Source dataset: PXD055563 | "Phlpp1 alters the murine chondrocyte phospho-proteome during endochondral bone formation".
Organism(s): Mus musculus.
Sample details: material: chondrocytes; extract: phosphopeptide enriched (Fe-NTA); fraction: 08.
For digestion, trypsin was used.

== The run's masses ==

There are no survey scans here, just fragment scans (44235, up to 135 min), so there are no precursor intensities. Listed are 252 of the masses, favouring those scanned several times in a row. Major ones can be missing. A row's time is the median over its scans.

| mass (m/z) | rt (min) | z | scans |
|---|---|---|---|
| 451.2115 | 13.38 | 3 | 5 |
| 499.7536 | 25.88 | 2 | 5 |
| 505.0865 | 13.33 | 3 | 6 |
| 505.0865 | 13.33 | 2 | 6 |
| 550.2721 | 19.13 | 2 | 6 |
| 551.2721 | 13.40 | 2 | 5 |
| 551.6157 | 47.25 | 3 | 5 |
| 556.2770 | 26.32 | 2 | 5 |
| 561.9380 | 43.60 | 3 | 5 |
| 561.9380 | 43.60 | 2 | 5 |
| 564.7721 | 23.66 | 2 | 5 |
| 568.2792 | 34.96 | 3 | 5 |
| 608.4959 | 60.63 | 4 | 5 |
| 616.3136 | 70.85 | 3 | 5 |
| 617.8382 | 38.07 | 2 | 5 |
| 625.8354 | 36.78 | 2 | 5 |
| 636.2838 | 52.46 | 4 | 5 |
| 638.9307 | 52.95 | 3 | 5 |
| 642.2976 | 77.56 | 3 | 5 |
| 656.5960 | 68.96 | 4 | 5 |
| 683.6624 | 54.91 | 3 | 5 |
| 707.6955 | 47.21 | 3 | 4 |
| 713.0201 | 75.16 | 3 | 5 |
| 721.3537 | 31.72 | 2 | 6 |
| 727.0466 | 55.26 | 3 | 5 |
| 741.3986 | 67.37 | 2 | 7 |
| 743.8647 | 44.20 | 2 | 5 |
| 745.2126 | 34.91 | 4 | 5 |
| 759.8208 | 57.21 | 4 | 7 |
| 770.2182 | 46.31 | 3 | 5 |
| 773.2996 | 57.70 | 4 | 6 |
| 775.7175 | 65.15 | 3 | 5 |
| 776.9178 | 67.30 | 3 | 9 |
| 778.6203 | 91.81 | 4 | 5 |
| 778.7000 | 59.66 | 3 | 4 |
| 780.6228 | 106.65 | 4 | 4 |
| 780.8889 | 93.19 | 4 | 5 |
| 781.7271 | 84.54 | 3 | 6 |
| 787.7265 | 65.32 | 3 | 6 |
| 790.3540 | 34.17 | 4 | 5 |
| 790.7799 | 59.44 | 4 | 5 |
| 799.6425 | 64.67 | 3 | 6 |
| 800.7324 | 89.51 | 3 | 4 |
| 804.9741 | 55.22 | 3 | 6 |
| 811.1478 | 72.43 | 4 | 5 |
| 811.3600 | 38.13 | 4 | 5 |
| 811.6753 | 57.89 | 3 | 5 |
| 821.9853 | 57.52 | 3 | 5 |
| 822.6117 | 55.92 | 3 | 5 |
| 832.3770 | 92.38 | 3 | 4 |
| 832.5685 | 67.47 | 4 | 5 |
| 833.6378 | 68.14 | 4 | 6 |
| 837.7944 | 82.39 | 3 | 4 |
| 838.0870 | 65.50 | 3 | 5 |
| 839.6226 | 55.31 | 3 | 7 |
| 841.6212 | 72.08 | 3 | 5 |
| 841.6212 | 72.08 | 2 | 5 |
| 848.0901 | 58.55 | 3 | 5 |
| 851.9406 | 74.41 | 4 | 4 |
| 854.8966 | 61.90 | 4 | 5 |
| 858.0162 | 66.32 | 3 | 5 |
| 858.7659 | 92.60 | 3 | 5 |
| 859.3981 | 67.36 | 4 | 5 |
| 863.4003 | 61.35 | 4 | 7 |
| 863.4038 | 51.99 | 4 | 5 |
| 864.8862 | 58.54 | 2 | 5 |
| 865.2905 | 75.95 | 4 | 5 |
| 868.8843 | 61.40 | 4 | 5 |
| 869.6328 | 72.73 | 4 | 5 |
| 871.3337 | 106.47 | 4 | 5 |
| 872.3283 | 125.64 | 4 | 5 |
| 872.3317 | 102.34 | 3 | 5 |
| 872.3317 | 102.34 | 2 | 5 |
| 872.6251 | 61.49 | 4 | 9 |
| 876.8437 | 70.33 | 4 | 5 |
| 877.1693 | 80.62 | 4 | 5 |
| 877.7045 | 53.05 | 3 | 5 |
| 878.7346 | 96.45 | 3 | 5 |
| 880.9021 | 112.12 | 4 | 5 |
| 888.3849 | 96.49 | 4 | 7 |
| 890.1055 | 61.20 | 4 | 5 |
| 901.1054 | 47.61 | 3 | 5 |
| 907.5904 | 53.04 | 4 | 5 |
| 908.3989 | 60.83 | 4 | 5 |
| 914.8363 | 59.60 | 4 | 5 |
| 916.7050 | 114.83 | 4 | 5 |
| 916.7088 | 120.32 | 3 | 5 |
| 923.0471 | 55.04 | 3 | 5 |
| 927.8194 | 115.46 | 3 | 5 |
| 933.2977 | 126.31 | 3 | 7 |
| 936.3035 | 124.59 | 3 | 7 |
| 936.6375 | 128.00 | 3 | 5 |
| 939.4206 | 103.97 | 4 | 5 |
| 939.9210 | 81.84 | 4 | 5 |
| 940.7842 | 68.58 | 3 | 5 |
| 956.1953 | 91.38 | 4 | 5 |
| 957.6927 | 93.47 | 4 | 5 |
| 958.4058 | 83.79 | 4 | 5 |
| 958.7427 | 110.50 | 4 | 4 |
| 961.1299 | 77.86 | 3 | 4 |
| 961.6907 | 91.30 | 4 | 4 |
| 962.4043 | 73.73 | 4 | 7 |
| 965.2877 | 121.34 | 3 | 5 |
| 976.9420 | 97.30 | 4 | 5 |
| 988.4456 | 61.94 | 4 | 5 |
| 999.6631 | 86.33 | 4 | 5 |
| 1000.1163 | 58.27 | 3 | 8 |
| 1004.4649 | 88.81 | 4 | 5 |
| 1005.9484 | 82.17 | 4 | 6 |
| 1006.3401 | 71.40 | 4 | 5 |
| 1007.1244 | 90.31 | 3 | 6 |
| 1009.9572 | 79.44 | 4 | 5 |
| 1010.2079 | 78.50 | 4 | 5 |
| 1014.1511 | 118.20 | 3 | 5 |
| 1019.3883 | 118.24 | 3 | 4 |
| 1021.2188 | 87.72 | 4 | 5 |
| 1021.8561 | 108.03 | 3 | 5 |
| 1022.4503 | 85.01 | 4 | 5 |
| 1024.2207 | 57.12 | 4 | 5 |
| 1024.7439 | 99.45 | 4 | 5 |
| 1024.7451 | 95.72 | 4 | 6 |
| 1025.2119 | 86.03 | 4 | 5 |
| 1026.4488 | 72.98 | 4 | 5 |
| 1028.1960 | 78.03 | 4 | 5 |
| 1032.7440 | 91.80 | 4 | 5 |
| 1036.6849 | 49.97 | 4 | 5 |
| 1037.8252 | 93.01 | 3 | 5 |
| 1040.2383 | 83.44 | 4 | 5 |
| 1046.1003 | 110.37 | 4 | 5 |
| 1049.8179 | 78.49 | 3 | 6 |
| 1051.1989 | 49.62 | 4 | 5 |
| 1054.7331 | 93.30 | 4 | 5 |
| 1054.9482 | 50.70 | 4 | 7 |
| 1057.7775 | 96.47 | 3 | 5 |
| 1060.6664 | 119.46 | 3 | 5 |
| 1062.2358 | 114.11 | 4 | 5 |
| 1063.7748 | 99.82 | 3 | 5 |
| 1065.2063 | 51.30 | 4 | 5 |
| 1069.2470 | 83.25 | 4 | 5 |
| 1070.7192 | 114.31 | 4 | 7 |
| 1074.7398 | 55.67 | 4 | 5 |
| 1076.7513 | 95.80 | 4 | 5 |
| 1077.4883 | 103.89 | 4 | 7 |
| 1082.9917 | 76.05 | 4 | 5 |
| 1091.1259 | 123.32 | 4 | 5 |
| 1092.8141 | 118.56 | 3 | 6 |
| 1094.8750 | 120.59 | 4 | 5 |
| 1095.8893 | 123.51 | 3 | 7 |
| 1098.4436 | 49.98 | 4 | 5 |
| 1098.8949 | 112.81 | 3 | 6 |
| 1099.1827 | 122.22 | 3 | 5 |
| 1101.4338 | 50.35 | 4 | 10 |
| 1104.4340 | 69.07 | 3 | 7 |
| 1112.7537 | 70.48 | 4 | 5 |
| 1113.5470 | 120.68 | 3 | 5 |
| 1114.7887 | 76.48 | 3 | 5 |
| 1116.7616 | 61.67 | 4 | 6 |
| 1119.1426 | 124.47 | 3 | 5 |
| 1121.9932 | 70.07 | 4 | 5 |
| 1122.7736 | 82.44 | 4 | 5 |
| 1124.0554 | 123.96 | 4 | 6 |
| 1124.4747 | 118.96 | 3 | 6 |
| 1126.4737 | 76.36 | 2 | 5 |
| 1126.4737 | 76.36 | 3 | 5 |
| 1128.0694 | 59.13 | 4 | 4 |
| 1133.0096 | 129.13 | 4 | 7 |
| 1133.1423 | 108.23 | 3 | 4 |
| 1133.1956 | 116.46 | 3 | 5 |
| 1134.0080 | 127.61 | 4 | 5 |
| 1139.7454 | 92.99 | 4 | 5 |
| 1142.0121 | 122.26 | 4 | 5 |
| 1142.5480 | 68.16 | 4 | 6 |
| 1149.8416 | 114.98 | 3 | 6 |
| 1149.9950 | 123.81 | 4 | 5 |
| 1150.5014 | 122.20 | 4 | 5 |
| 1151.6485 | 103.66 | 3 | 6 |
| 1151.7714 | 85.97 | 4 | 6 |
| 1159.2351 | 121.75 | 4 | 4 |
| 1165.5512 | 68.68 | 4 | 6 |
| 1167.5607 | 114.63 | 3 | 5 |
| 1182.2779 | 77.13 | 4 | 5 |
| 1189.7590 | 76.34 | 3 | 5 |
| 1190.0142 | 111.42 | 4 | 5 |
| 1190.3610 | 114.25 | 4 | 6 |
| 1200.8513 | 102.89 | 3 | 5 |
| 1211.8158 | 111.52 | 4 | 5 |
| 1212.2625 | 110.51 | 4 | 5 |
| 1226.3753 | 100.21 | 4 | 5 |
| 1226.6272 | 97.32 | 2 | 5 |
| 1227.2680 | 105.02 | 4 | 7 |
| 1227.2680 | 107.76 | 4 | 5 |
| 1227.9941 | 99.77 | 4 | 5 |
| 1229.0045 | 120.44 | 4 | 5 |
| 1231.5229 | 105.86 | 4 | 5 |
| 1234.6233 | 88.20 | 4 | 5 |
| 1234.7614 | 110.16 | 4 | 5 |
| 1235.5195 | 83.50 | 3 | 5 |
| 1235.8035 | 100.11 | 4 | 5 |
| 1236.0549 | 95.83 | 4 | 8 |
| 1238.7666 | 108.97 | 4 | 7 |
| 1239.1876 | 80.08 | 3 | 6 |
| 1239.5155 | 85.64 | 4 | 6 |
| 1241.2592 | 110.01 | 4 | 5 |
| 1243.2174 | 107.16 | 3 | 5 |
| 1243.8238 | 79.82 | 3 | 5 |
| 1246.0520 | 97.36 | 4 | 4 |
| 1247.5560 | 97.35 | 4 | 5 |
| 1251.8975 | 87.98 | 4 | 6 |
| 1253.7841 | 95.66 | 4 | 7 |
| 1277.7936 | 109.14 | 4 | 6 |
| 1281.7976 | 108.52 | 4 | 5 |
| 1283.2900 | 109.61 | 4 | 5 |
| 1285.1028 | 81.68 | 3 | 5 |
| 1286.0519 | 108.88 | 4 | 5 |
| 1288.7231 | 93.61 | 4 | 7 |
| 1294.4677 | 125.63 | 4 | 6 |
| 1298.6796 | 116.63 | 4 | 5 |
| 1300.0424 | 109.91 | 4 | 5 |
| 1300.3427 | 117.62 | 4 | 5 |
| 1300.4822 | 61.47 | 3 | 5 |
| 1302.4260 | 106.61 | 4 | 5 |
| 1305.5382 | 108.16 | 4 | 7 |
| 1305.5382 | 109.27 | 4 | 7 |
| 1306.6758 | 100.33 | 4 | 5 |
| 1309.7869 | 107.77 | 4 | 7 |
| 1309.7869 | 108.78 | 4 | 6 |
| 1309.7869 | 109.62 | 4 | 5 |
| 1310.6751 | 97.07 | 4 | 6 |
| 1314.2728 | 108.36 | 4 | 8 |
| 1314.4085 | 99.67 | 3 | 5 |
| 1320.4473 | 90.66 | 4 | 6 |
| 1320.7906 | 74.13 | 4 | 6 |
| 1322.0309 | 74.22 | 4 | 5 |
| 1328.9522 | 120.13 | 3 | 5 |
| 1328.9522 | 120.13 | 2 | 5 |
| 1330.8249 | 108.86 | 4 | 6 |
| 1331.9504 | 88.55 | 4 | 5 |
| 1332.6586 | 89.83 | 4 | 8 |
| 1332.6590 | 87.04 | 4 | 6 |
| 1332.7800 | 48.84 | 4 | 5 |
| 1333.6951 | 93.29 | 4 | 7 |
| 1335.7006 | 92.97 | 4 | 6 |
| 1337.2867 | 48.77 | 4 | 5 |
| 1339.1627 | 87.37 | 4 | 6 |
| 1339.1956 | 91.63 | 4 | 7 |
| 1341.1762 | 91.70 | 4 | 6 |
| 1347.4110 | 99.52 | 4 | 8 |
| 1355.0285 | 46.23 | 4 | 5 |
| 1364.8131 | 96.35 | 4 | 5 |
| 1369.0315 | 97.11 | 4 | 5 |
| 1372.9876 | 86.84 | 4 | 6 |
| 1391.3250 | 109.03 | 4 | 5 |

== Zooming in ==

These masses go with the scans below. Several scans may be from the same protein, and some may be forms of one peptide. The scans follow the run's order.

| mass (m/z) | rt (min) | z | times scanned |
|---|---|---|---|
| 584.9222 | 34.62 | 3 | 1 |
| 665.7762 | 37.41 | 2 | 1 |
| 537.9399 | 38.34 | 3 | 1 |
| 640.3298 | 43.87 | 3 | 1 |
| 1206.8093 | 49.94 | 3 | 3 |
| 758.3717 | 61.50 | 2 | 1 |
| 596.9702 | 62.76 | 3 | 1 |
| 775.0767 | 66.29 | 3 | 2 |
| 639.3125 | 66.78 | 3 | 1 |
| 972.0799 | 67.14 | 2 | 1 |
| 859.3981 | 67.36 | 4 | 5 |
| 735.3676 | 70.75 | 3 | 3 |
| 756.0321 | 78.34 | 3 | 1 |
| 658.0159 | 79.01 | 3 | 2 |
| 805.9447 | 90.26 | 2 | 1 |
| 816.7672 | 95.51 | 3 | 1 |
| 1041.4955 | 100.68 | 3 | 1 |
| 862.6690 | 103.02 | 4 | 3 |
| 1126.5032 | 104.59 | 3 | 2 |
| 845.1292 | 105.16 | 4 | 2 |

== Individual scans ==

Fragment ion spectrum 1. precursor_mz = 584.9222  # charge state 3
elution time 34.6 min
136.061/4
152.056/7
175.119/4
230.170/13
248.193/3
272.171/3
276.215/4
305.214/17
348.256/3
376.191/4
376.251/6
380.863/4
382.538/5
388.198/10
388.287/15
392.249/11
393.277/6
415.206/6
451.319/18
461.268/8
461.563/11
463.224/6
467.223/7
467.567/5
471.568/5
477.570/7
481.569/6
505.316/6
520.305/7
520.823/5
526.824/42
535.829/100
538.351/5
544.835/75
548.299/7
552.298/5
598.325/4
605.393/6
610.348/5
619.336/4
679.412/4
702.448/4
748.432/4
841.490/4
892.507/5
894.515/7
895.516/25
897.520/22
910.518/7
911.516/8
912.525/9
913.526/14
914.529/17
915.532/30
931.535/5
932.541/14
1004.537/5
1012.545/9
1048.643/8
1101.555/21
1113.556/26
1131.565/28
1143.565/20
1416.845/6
Peak annotations: none
Top candidate: unknown

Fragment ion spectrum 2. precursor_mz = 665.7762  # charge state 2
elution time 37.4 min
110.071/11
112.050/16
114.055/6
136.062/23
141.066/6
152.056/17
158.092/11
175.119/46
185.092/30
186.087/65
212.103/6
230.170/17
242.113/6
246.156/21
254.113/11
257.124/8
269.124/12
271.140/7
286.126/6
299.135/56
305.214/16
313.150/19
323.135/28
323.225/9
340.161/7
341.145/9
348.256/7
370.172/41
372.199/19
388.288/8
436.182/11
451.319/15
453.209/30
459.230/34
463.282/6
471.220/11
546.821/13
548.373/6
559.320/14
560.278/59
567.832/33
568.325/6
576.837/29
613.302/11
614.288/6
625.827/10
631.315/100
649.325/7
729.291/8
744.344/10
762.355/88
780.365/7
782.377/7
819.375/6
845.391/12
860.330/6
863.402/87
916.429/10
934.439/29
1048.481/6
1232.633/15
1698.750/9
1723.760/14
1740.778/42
Peak annotations: b1 (114.055); y1-NH3 (158.092); y1 (175.119); b2 (185.092); int(AN) (186.087); y2 (246.156); int(ANA) (257.124); a3 (271.140); b3 (299.135); b4 (370.172); y4-H3PO4 (372.199); b5-H2O (453.209); y5-H3PO4 (459.230); b5 (471.220); y6-H3PO4 (560.278); y7-H3PO4 (631.315); y7 (729.291); y8-H3PO4 (762.355); y8 (860.330); y9-H3PO4 (863.402); y10-H3PO4 (934.439); y11-H3PO4 (1048.481)
Top candidate: [Acetyl]-AANATMATSGS[Phospho]AR (prob. 50%) or [Acetyl]-AANATMATS[Phospho]GSAR (prob. 45%)
These differ only in where the modification sits.

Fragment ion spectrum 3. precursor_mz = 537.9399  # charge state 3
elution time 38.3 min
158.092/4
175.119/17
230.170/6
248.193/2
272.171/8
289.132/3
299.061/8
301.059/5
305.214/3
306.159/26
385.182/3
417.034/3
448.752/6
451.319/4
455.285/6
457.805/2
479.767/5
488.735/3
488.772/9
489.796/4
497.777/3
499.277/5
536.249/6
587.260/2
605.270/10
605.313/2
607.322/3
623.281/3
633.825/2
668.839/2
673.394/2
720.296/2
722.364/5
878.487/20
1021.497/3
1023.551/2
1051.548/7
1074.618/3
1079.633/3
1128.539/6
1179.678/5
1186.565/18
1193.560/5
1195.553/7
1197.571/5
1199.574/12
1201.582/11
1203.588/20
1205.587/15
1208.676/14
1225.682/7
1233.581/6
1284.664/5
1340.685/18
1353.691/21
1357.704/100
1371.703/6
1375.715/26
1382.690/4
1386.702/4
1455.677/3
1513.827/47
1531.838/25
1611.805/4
Peak annotations: y1-NH3 (158.092); y1 (175.119); y2-NH3 (289.132); tag ion (305.214); y2 (306.159); b3 2+ (455.285); b4-H3PO4 2+ (489.796); y4 (536.249); y5-H3PO4 (605.270); y6-H3PO4 (720.296); b5-H3PO4 (1079.633); b6-H3PO4 (1208.676); precursor (1611.805)
Top candidate: [TMTpro]-GK[TMTpro]DS[Phospho]TEMR (prob. 99%)

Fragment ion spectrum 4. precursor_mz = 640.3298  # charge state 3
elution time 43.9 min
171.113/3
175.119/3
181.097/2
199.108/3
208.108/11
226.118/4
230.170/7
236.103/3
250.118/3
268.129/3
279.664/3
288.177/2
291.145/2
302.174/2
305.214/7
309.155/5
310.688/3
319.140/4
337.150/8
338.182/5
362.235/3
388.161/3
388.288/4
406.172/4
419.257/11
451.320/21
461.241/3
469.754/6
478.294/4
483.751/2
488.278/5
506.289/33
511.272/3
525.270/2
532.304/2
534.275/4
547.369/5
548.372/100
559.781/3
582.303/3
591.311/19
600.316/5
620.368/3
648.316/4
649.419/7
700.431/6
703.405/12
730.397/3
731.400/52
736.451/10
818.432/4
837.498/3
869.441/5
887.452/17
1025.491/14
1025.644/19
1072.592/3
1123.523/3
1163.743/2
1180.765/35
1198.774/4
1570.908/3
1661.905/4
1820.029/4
Peak annotations: int(PT-CO) (171.113); int(PT-H2O) (181.097); int(PT) (199.108); int(PQ) (226.118); tag ion (305.214); b1 (419.257); y1 (451.320); a2 (478.294); b2-H2O (488.278); b2 (506.289); y2 (548.372); y3 (649.419); a4 (703.405); b4 (731.400); y4 (736.451); b5 (818.432); y5 (837.498); b6-H3PO4 (887.452)
Top candidate: [TMTpro]-NSPQSS[Phospho]PTSTPK[TMTpro] (prob. 99%)

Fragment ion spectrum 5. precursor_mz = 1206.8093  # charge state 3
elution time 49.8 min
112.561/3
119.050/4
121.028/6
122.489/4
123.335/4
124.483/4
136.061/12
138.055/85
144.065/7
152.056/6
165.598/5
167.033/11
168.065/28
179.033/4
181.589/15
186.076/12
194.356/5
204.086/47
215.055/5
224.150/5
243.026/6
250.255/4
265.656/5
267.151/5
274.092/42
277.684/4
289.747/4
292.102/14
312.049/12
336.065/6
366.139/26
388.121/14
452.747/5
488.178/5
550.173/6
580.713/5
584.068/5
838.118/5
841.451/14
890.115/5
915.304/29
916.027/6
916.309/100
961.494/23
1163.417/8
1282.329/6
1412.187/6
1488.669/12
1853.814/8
Peak annotations: none
Top candidate: none found

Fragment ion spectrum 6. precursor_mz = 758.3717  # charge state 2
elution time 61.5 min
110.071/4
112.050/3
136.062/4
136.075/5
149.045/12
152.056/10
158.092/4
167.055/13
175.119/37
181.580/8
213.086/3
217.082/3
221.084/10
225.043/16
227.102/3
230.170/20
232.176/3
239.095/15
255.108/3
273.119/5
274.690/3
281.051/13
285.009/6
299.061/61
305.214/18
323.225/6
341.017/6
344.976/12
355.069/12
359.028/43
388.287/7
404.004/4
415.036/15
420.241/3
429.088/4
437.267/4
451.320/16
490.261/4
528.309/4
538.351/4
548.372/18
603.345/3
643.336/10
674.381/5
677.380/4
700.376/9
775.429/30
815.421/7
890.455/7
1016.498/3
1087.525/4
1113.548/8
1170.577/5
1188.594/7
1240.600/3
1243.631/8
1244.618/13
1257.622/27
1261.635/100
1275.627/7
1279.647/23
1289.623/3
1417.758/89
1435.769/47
Peak annotations: y1-NH3 (158.092); y1 (175.119); y2-NH3 (273.119); tag ion (305.214); y4 (490.261); b3-H3PO4 (528.309); y5 (603.345); b4-H3PO4 (643.336); y6 (674.381); y7 (775.429); b6-H3PO4 (815.421); y8 (890.455); y10-H3PO4 (1016.498)
Top candidate: [TMTpro]-PGS[Phospho]DTALTVDR (prob. 90%)

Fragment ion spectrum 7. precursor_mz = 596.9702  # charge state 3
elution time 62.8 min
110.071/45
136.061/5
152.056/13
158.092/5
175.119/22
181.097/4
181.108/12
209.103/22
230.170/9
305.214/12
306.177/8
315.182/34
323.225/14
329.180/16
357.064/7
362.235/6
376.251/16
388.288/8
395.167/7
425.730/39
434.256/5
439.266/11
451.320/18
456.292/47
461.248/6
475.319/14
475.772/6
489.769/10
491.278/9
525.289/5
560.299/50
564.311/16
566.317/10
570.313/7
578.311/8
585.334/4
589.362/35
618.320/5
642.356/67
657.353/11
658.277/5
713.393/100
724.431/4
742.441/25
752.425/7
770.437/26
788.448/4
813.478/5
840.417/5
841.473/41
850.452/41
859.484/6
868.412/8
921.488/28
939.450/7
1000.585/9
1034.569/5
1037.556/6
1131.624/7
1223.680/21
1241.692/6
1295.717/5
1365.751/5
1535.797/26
Peak annotations: imm(H) (110.071); y1-NH3 (158.092); y1 (175.119); int(AH-CO) (181.108); int(AH) (209.103); tag ion (305.214); b1 (362.235); int(HAGE) (395.167); y8 2+ (425.730); y4-NH3 (439.266); y4 (456.292); y9 2+ (461.248); b7-H3PO4 2+ (489.769); b2 (491.278); b8-H3PO4 2+ (525.289); b3-H3PO4 (560.299); precursor-H3PO4 3+ (564.311); y11 2+ (566.317); y5 (585.334); b10-H3PO4 2+ (618.320); y6 (642.356); b4-H3PO4 (657.353); b3 (658.277); y7 (713.393); b5-H3PO4 (770.437); a5 (840.417); b6-H3PO4 (841.473); y8 (850.452); b5 (868.412); y9 (921.488); b6 (939.450); y10 (1034.569); y11 (1131.624)
Top candidate: [TMTpro]-GES[Phospho]PLAHAGEPALR (prob. 99%)

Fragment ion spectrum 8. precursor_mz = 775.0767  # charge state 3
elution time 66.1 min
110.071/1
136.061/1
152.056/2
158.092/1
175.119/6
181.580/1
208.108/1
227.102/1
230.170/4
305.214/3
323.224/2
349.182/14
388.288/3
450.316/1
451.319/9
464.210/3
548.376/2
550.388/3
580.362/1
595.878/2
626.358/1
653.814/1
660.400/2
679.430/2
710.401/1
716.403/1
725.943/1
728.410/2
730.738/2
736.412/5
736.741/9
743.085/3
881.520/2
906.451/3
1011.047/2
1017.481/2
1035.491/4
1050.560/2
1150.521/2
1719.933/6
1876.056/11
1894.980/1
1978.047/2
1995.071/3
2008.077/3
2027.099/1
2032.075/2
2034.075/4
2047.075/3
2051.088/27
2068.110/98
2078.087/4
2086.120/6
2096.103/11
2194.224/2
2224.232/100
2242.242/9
Peak annotations: y1-NH3 (158.092); y1 (175.119); tag ion (305.214); y3 (349.182); y4 (464.210); b5-H3PO4 2+ (595.878); y11 2+ (653.814); b6-H3PO4 2+ (660.400); b10-H3PO4 2+ (881.520); y8 (906.451); y9-H2O (1017.481); y9 (1035.491); y10 (1150.521)
Top candidate: [TMTpro]-K[TMTpro]IS[Phospho]RDELSLEDSSR (prob. 99%)

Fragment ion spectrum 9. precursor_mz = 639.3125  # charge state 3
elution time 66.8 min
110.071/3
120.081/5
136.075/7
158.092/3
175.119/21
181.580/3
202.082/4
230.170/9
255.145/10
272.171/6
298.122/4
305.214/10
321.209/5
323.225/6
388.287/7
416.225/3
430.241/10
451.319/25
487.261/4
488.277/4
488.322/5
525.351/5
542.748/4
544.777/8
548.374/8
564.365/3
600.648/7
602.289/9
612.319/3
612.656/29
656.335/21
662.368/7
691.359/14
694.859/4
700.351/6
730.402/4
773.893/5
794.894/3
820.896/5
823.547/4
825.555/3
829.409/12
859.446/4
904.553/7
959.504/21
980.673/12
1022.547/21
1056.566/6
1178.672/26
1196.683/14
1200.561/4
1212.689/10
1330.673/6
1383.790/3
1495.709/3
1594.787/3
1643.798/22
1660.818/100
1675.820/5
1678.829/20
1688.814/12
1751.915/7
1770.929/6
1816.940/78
Peak annotations: imm(F) (120.081); y1-NH3 (158.092); y1 (175.119); y2-NH3 (255.145); y2 (272.171); tag ion (305.214); y4 (430.241); b2-H3PO4 (488.277); y9 2+ (544.777); y6 (656.335); b9-H3PO4 2+ (694.859); y12-H3PO4 2+ (700.351); b4-H3PO4 (730.402); b11-H3PO4 2+ (773.893); b5-H3PO4 (859.446); y8 (959.504); y10-NH3 (1200.561); y11 (1330.673)
Top candidate: [TMTpro]-NS[Phospho]LEEFRPEASPR (prob. 99%)

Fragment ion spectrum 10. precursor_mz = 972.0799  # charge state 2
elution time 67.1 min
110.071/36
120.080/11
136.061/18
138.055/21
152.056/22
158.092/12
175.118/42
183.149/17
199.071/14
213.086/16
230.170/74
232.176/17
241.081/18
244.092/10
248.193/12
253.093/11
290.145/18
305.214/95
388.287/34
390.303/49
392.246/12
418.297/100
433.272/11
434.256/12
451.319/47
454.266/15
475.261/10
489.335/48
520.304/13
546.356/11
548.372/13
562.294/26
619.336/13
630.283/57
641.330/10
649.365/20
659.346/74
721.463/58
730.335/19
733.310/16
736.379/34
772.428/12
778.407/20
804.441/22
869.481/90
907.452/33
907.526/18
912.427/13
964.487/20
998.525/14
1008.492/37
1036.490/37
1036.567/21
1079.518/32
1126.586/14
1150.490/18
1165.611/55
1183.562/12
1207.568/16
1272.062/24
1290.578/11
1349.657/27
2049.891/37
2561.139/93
Peak annotations: none
Top candidate: unidentified

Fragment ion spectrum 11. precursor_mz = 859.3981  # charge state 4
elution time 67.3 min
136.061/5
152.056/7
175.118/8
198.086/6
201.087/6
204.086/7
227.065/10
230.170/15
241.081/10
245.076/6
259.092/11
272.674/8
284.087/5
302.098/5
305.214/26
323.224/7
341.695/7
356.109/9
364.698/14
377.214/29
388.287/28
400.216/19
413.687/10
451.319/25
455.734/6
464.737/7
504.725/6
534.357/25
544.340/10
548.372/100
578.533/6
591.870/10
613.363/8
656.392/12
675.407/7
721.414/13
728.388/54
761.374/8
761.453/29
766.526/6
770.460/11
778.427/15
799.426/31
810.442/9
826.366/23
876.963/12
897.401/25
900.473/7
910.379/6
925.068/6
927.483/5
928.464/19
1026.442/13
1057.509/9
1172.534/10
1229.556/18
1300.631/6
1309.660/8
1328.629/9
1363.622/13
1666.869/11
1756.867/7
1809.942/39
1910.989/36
Peak annotations: none
Top candidate: no peptide assigned

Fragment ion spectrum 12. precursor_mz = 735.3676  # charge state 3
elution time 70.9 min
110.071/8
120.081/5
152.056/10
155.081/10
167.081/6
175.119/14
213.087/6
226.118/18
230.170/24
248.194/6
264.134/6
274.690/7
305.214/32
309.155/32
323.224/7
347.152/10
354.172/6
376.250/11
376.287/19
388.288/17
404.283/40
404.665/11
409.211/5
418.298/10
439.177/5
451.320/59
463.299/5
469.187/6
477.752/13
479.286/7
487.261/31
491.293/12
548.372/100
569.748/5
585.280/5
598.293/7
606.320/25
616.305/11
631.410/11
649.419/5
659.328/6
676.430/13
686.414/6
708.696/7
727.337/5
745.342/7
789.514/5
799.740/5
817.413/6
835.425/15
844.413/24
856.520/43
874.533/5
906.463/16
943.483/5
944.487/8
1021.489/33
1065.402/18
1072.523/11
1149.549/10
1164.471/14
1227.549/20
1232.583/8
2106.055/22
Peak annotations: int(PGA) (226.118); y2 2+ (274.690); tag ion (305.214); y1 (451.320); a1 (463.299); y7-H3PO4 2+ (479.286); b1 (491.293); y2 (548.372); b2 (606.320); y3-H2O (631.410); y3 (649.419); b4-H2O (817.413); b4 (835.425); y6-H2O (856.520); y6 (874.533); b5 (906.463); b6 (1021.489); b7 (1149.549); b8-H3PO4 (1232.583)
Top candidate: [TMTpro]-WDQTADQT[Phospho]PGATPK[TMTpro] (prob. 60%) or [TMTpro]-WDQTADQTPGAT[Phospho]PK[TMTpro] (prob. 35%)
These differ only in where the modification sits.

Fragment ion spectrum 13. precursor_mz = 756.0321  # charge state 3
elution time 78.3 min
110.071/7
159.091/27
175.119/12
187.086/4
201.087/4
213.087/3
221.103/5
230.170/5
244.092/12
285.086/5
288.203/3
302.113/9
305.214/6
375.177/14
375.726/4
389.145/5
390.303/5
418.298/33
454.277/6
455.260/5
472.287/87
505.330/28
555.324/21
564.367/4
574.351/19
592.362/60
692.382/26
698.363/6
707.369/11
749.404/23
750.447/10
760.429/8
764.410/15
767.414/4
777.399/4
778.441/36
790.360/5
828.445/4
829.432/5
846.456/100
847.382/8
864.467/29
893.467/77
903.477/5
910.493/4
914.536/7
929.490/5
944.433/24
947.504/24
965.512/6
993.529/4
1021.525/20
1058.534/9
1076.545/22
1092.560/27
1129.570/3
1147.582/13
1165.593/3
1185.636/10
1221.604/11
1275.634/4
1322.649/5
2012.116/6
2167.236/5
Peak annotations: imm(H) (110.071); imm(W) (159.091); y1 (175.119); int(AE) (201.087); int(DQ) (244.092); y2 (288.203); int(WD) (302.113); tag ion (305.214); int(SWD) (389.145); a1 (390.303); b1 (418.298); y4-H2O (454.277); y4-NH3 (455.260); y4 (472.287); b2 (505.330); y5-H3PO4 (555.324); a3 (564.367); b3-H2O (574.351); b3 (592.362); y6-H3PO4 (692.382); y7-H3PO4 (749.404); a4 (750.447); b4-H2O (760.429); b4 (778.441); y6 (790.360); y8-H3PO4 (846.456); y7 (847.382); b5 (893.467); y8 (944.433); y9-H3PO4 (947.504); a6 (993.529); b6 (1021.525); y10-H3PO4 (1076.545); b7 (1092.560); y11-H3PO4 (1147.582); b8 (1221.604); y12-H3PO4 (1275.634); b9 (1322.649)
Top candidate: [TMTpro]-LSSWDQAETPGHT[Phospho]PSLR (prob. 99%)

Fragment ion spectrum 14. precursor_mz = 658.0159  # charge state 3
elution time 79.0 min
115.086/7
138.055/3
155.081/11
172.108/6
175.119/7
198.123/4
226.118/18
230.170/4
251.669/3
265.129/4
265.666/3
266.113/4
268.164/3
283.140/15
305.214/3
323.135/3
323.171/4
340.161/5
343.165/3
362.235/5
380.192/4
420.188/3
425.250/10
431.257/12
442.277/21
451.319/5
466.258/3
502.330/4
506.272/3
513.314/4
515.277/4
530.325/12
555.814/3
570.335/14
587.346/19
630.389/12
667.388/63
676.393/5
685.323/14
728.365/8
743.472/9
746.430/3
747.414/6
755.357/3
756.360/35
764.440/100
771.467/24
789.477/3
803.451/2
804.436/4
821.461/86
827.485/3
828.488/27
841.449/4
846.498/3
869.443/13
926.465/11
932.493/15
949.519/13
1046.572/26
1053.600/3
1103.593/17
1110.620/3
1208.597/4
Peak annotations: int(GP) (155.081); y1 (175.119); int(PQ-CO) (198.123); int(PQ) (226.118); int(LGP) (268.164); int(GPQ) (283.140); tag ion (305.214); int(PPGA) (323.171); int(GPQG) (340.161); b1 (362.235); int(PQGP) (380.192); y4-NH3 (425.250); b2-H3PO4 (431.257); y4 (442.277); y5 (513.314); y11-NH3 2+ (515.277); b3-H3PO4 (530.325); y6 (570.335); b4-H3PO4 (587.346); y7 (667.388); b4 (685.323); a5 (728.365); y8-NH3 (747.414); b5 (756.360); y8 (764.440); b6-H3PO4 (771.467); y9-NH3 (804.436); y9 (821.461); b7-H3PO4 (828.488); a6 (841.449); b6 (869.443); b7 (926.465); y10-NH3 (932.493); y10 (949.519); y11 (1046.572); b9-H3PO4 (1053.600); y12 (1103.593); b10-H3PO4 (1110.620); b10 (1208.597)
Top candidate: [TMTpro]-GS[Phospho]VGALGPQGPPGAPGIR (prob. 99%)

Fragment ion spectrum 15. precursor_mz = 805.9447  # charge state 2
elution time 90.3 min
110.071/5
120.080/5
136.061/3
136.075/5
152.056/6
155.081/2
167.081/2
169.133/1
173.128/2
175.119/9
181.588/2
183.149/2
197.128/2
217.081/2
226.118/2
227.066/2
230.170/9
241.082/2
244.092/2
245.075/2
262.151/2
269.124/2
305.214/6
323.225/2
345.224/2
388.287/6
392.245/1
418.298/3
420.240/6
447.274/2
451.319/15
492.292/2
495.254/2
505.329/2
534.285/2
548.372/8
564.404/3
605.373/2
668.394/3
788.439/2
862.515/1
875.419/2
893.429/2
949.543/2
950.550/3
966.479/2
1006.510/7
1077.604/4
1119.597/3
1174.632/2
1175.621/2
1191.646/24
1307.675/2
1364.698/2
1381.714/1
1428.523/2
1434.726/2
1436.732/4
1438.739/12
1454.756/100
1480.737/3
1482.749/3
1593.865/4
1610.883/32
Peak annotations: imm(F) (120.080); y1 (175.119); tag ion (305.214); y3 (345.224); a1 (392.245); b1 (420.240); y4 (492.292); b2 (534.285); y5 (605.373); y8 (862.515); b6-H2O (875.419); b6 (893.429); y9 (949.543); b7 (1006.510); y10 (1077.604); b8 (1119.597); y11 (1191.646); precursor (1610.883)
Top candidate: [TMTpro]-DNQSGSLLFIGR (prob. 99%)

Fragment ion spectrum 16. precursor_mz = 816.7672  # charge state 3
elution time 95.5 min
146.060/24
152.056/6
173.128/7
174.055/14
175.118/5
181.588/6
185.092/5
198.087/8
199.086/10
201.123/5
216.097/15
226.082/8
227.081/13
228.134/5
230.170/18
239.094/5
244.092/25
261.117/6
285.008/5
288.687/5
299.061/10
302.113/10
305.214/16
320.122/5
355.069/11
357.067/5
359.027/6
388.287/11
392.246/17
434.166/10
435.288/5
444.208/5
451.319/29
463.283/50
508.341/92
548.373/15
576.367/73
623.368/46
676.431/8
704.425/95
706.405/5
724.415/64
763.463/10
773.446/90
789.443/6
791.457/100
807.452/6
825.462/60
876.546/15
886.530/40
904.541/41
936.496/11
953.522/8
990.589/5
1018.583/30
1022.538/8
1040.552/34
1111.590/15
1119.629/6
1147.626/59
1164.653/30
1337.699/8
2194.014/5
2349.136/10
Peak annotations: int(SI-CO) (173.128); int(QS-H2O) (198.087); int(SI) (201.123); int(QS) (216.097); int(NE-H2O) (226.082); int(IN) (228.134); int(NE) (244.092); int(EW[Trp->Kynurenin]-H2O) (302.113); tag ion (305.214); int(EW[Trp->Kynurenin]) (320.122); b1 (392.246); int(NEW[Trp->Kynurenin]) (434.166); a2 (435.288); int(SINE) (444.208); y1 (451.319); b2 (463.283); y2 (508.341); a3 (548.373); b3 (576.367); y3 (623.368); a4 (676.431); b4 (704.425); y4-H2O (706.405); y4 (724.415); a5 (763.463); b5-H2O (773.446); b5 (791.457); y5-H2O (807.452); y5 (825.462); a6 (876.546); b6-H2O (886.530); b6 (904.541); y6-NH3 (936.496); y6 (953.522); a7 (990.589); b7 (1018.583); y7-H2O (1022.538); y7 (1040.552); y8 (1111.590); a8 (1119.629); b8 (1147.626); b9 (1337.699)
Top candidate: [TMTpro]-SALQSINEW[Trp->Kynurenin]ASQTTDGK[TMTpro] (prob. 90%)

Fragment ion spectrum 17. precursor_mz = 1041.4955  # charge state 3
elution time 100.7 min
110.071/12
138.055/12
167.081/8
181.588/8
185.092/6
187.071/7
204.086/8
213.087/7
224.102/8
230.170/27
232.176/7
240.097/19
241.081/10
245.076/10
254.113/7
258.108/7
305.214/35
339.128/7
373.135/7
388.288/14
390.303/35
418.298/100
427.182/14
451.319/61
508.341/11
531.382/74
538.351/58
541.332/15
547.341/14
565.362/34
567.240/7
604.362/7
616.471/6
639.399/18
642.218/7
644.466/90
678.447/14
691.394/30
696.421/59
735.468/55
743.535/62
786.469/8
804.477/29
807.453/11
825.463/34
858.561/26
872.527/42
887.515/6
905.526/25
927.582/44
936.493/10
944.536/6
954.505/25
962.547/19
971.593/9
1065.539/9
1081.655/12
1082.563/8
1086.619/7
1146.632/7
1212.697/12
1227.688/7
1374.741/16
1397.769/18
Peak annotations: int(GE) (187.071); int(EQ-H2O) (240.097); int(ED) (245.076); int(EQ) (258.108); tag ion (305.214); int(DEQ) (373.135); a1 (390.303); b1 (418.298); y1 (451.319); b2 (531.382); y2 (538.351); a3 (616.471); y3 (639.399); b3 (644.466); y4 (696.421); b4 (743.535); y5-H2O (807.453); y5 (825.463); b5 (858.561); b6-H3PO4 (927.582); y6-H2O (936.493); y6 (954.505); y7-NH3 (1065.539); b8-H3PO4 (1081.655); y7 (1082.563); b9-H3PO4 (1212.697)
Top candidate: [TMTpro]-ILLVDS[Phospho]PGMGDGEDEQQEEGTSK[TMTpro] (prob. 99%)

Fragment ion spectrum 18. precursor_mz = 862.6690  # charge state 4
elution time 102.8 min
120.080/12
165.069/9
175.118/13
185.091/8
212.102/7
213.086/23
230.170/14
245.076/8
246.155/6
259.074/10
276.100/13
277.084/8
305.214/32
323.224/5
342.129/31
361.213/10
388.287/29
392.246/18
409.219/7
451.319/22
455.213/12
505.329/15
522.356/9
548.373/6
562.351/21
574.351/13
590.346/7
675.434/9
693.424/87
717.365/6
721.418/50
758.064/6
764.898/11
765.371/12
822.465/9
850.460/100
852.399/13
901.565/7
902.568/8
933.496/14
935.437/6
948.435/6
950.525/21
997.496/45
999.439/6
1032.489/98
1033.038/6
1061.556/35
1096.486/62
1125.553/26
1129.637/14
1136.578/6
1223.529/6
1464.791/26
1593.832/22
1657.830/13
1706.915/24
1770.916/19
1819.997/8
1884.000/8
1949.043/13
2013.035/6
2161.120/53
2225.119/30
Peak annotations: imm(F) (120.080); y1 (175.118); int(SP) (185.091); int(PD) (213.086); int(DE) (245.076); y2 (246.155); int(EM[Oxidation]-H2O) (259.074); int(M[Oxidation]Q) (276.100); int(EM[Oxidation]) (277.084); tag ion (305.214); int(PDE) (342.129); b1 (392.246); y3 (409.219); int(PDEL) (455.213); b2 (505.329); int(EK[TMTpro]) (562.351); b3-H3PO4 (574.351); int(LEK[TMTpro]) (675.434); b4-H3PO4 (721.418); y10 2+ (764.898); y6 (765.371); b5-H3PO4 (850.460); y7 (852.399); y13-H2O 2+ (933.496); y8-CH4SO (935.437); b5 (948.435); b6-H3PO4 (997.496); y8 (999.439); y9-CH4SO (1032.489); y9 (1096.486); b7-H3PO4 (1125.553); b7 (1223.529); y10-CH4SO (1464.791); y11-CH4SO (1593.832); y11 (1657.830); y12-CH4SO (1706.915); y12 (1770.916); y13-CH4SO (1819.997); y13 (1884.000); y14-CH4SO (1949.043); y14 (2013.035); y16-CH4SO (2161.120); y16 (2225.119)
Top candidate: [TMTpro]-SLS[Phospho]FEM[Oxidation]QPDELLEK[TMTpro]PM[Oxidation]SPMQYAR (prob. 99%)

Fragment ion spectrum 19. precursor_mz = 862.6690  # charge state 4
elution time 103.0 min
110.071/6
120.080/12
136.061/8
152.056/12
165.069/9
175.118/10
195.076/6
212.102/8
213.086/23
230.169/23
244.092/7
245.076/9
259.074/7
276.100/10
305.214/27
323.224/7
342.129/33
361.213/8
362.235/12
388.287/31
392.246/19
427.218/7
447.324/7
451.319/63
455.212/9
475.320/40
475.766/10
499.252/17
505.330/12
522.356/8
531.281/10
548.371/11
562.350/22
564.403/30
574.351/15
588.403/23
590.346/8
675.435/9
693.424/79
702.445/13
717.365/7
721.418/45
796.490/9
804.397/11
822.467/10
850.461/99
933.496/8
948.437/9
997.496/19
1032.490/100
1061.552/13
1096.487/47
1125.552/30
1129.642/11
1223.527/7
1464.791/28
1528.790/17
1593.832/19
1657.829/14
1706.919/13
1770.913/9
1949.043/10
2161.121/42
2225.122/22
Same precursor as scan 18 and at about the same time. A modification may sit on another residue here, which would move the fragments between the two sites. Shared peaks include scan 18's b2, b5, b7, y1, y9, y11, y12 and y16.
Peak annotations: imm(F) (120.080); y1 (175.118); tag ion (305.214); int(PDE) (342.129); b1 (392.246); int(PDEL) (455.212); b2 (505.330); b3-H3PO4 (574.351); int(LEK[TMTpro]) (675.435); y6-CH4SO (717.365); b4-H3PO4 (721.418); y7-CH4SO (804.397); b5-H3PO4 (850.461); y13-H2O 2+ (933.496); b5 (948.437); b6-H3PO4 (997.496); y9-CH4SO (1032.490); y9 (1096.487); b7-H3PO4 (1125.552); b7 (1223.527); y10-CH4SO (1464.791); y10 (1528.790); y11-CH4SO (1593.832); y11 (1657.829); y12-CH4SO (1706.919); y12 (1770.913); y14-CH4SO (1949.043); y16-CH4SO (2161.121); y16 (2225.122)
Top candidate: [TMTpro]-SLS[Phospho]FEM[Oxidation]QPDELLEK[TMTpro]PMSPM[Oxidation]QYAR (prob. 70%) or [TMTpro]-SLS[Phospho]FEM[Oxidation]QPDELLEK[TMTpro]PM[Oxidation]SPMQYAR (prob. 30%)
These differ only in where the modification sits.

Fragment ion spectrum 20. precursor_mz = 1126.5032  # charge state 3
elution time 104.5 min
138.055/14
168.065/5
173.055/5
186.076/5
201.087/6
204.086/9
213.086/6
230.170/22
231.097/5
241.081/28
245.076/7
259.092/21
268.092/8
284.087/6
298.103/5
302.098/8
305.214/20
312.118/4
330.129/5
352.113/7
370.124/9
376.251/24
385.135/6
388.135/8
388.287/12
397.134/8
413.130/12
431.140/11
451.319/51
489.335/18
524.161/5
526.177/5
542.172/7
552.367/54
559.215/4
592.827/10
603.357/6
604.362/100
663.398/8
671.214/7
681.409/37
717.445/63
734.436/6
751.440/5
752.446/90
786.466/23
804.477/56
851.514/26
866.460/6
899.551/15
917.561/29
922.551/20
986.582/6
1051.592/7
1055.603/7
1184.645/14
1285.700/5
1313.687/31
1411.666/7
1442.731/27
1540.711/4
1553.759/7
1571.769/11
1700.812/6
Peak annotations: int(GD) (173.055); int(EA) (201.087); int(ET-H2O) (213.086); int(ET) (231.097); int(EE-H2O) (241.081); int(DE) (245.076); int(EE) (259.092); int(EGD-H2O) (284.087); int(EGD) (302.098); tag ion (305.214); int(EEA-H2O) (312.118); int(EEA) (330.129); int(EEE-H2O) (370.124); b1 (376.251); int(EEE) (388.135); int(EEGD) (431.140); y1 (451.319); b2 (489.335); y2 (552.367); b3 (604.362); y3-H2O (663.398); y3 (681.409); b4 (717.445); y4-H2O (734.436); y4 (752.446); b5-H2O (786.466); b5 (804.477); y5 (851.514); b6-H2O (899.551); b6 (917.561); y6 (922.551); b7-H3PO4 (986.582); y7 (1051.592); b10-H3PO4 (1411.666); b11-H3PO4 (1540.711)
Top candidate: [TMTpro]-ALDISLS[Phospho]S[Phospho]EEEEEGDEEEAVAETK[TMTpro] (prob. 99%)

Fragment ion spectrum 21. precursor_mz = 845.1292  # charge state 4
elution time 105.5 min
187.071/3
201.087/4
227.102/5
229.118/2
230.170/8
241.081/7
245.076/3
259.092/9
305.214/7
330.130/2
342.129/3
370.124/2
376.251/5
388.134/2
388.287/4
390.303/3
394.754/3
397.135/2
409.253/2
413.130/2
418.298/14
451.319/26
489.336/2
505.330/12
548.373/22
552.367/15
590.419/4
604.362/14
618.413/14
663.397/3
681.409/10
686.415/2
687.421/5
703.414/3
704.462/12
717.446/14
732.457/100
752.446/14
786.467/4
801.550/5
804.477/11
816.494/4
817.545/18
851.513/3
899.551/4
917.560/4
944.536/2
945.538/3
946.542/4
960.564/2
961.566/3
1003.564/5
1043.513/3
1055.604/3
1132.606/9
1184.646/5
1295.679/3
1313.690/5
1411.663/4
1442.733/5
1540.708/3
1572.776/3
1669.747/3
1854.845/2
The same neutral mass as scan 20, in a different charge state. Shared peaks include that scan's b4, b5, b6, y1, y2, y3, y4 and y5.
Peak annotations: tag ion (305.214); int(EEA) (330.130); int(EEE-H2O) (370.124); b1 (376.251); int(EEE) (388.134); y1 (451.319); b2 (489.336); y2 (552.367); b3 (604.362); y3-H2O (663.397); y3 (681.409); b4 (717.446); y4 (752.446); b5-H2O (786.467); b5 (804.477); y5 (851.513); b6-H2O (899.551); b6 (917.560); b10-H3PO4 (1411.663); b11-H3PO4 (1540.708); b12-H3PO4 (1669.747)
Top candidate: [TMTpro]-ALDISLS[Phospho]S[Phospho]EEEEEGDEEEAVAETK[TMTpro] (prob. 99%)

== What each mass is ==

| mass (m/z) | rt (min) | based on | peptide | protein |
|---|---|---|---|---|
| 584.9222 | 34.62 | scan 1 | no label | - |
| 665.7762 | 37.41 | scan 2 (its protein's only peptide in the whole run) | [Acetyl]-AANATMATSGS[Phospho]AR (site uncertain) | Eif4a3 (rests on one peptide) |
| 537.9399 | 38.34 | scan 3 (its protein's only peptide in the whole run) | [TMTpro]-GK[TMTpro]DS[Phospho]TEMR | Kpna2 (rests on one peptide) |
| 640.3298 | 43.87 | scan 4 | [TMTpro]-NSPQSS[Phospho]PTSTPK[TMTpro] | Ivns1abp |
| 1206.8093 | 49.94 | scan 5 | no label | - |
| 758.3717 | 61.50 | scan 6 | [TMTpro]-PGS[Phospho]DTALTVDR | Tmcc3 |
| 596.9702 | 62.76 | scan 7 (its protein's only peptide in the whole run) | [TMTpro]-GES[Phospho]PLAHAGEPALR | Ccser1 (rests on one peptide) |
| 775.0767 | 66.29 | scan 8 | [TMTpro]-K[TMTpro]IS[Phospho]RDELSLEDSSR | Stim2 |
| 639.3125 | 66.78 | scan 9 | [TMTpro]-NS[Phospho]LEEFRPEASPR | Tmcc3 |
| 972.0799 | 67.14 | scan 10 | no label | - |
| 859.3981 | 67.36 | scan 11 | no label | - |
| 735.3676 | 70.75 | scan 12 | [TMTpro]-WDQTADQT[Phospho]PGATPK[TMTpro] (site uncertain) | Sf3b1 |
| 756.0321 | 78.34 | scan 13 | [TMTpro]-LSSWDQAETPGHT[Phospho]PSLR | Sf3b1 |
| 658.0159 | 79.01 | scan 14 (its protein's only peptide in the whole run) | [TMTpro]-GS[Phospho]VGALGPQGPPGAPGIR | Col9a3 (rests on one peptide) |
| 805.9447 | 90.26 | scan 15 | [TMTpro]-DNQSGSLLFIGR | Serpinh1 |
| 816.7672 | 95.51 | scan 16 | [TMTpro]-SALQSINEW[Trp->Kynurenin]ASQTTDGK[TMTpro] | Serpinh1 |
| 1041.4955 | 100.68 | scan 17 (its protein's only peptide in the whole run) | [TMTpro]-ILLVDS[Phospho]PGMGDGEDEQQEEGTSK[TMTpro] | Gtf3c4 (rests on one peptide) |
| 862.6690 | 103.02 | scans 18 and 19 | [TMTpro]-SLS[Phospho]FEM[Oxidation]QPDELLEK[TMTpro]PM[Oxidation]SPMQYAR | Ivns1abp |
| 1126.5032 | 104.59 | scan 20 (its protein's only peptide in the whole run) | [TMTpro]-ALDISLS[Phospho]S[Phospho]EEEEEGDEEEAVAETK[TMTpro] | Ftsj3 (rests on one peptide) |
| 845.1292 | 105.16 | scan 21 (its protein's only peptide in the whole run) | [TMTpro]-ALDISLS[Phospho]S[Phospho]EEEEEGDEEEAVAETK[TMTpro] | Ftsj3 (rests on one peptide) |

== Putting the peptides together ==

- Scans 4, 18 and 19: 2 peptides of Influenza virus NS1A-binding protein homolog (Ivns1abp, Q920Q8). These scans cover residues 321-332 and 336-358 of its 642 residues.
- Scans 6 and 9: 2 peptides of Transmembrane and coiled-coil domain protein 3 (Tmcc3, Q8R310). These scans cover residues 2-12 and 225-237 of its 477 residues.
- Scans 12 and 13: 2 peptides of Splicing factor 3B subunit 1 (Sf3b1, Q99NB9). These scans cover residues 200-213 and 215-231 of its 1304 residues.
- Scans 15 and 16: 2 peptides of Serpin H1 (Serpinh1, P19324). These scans cover residues 167-183 and 393-404 of its 417 residues.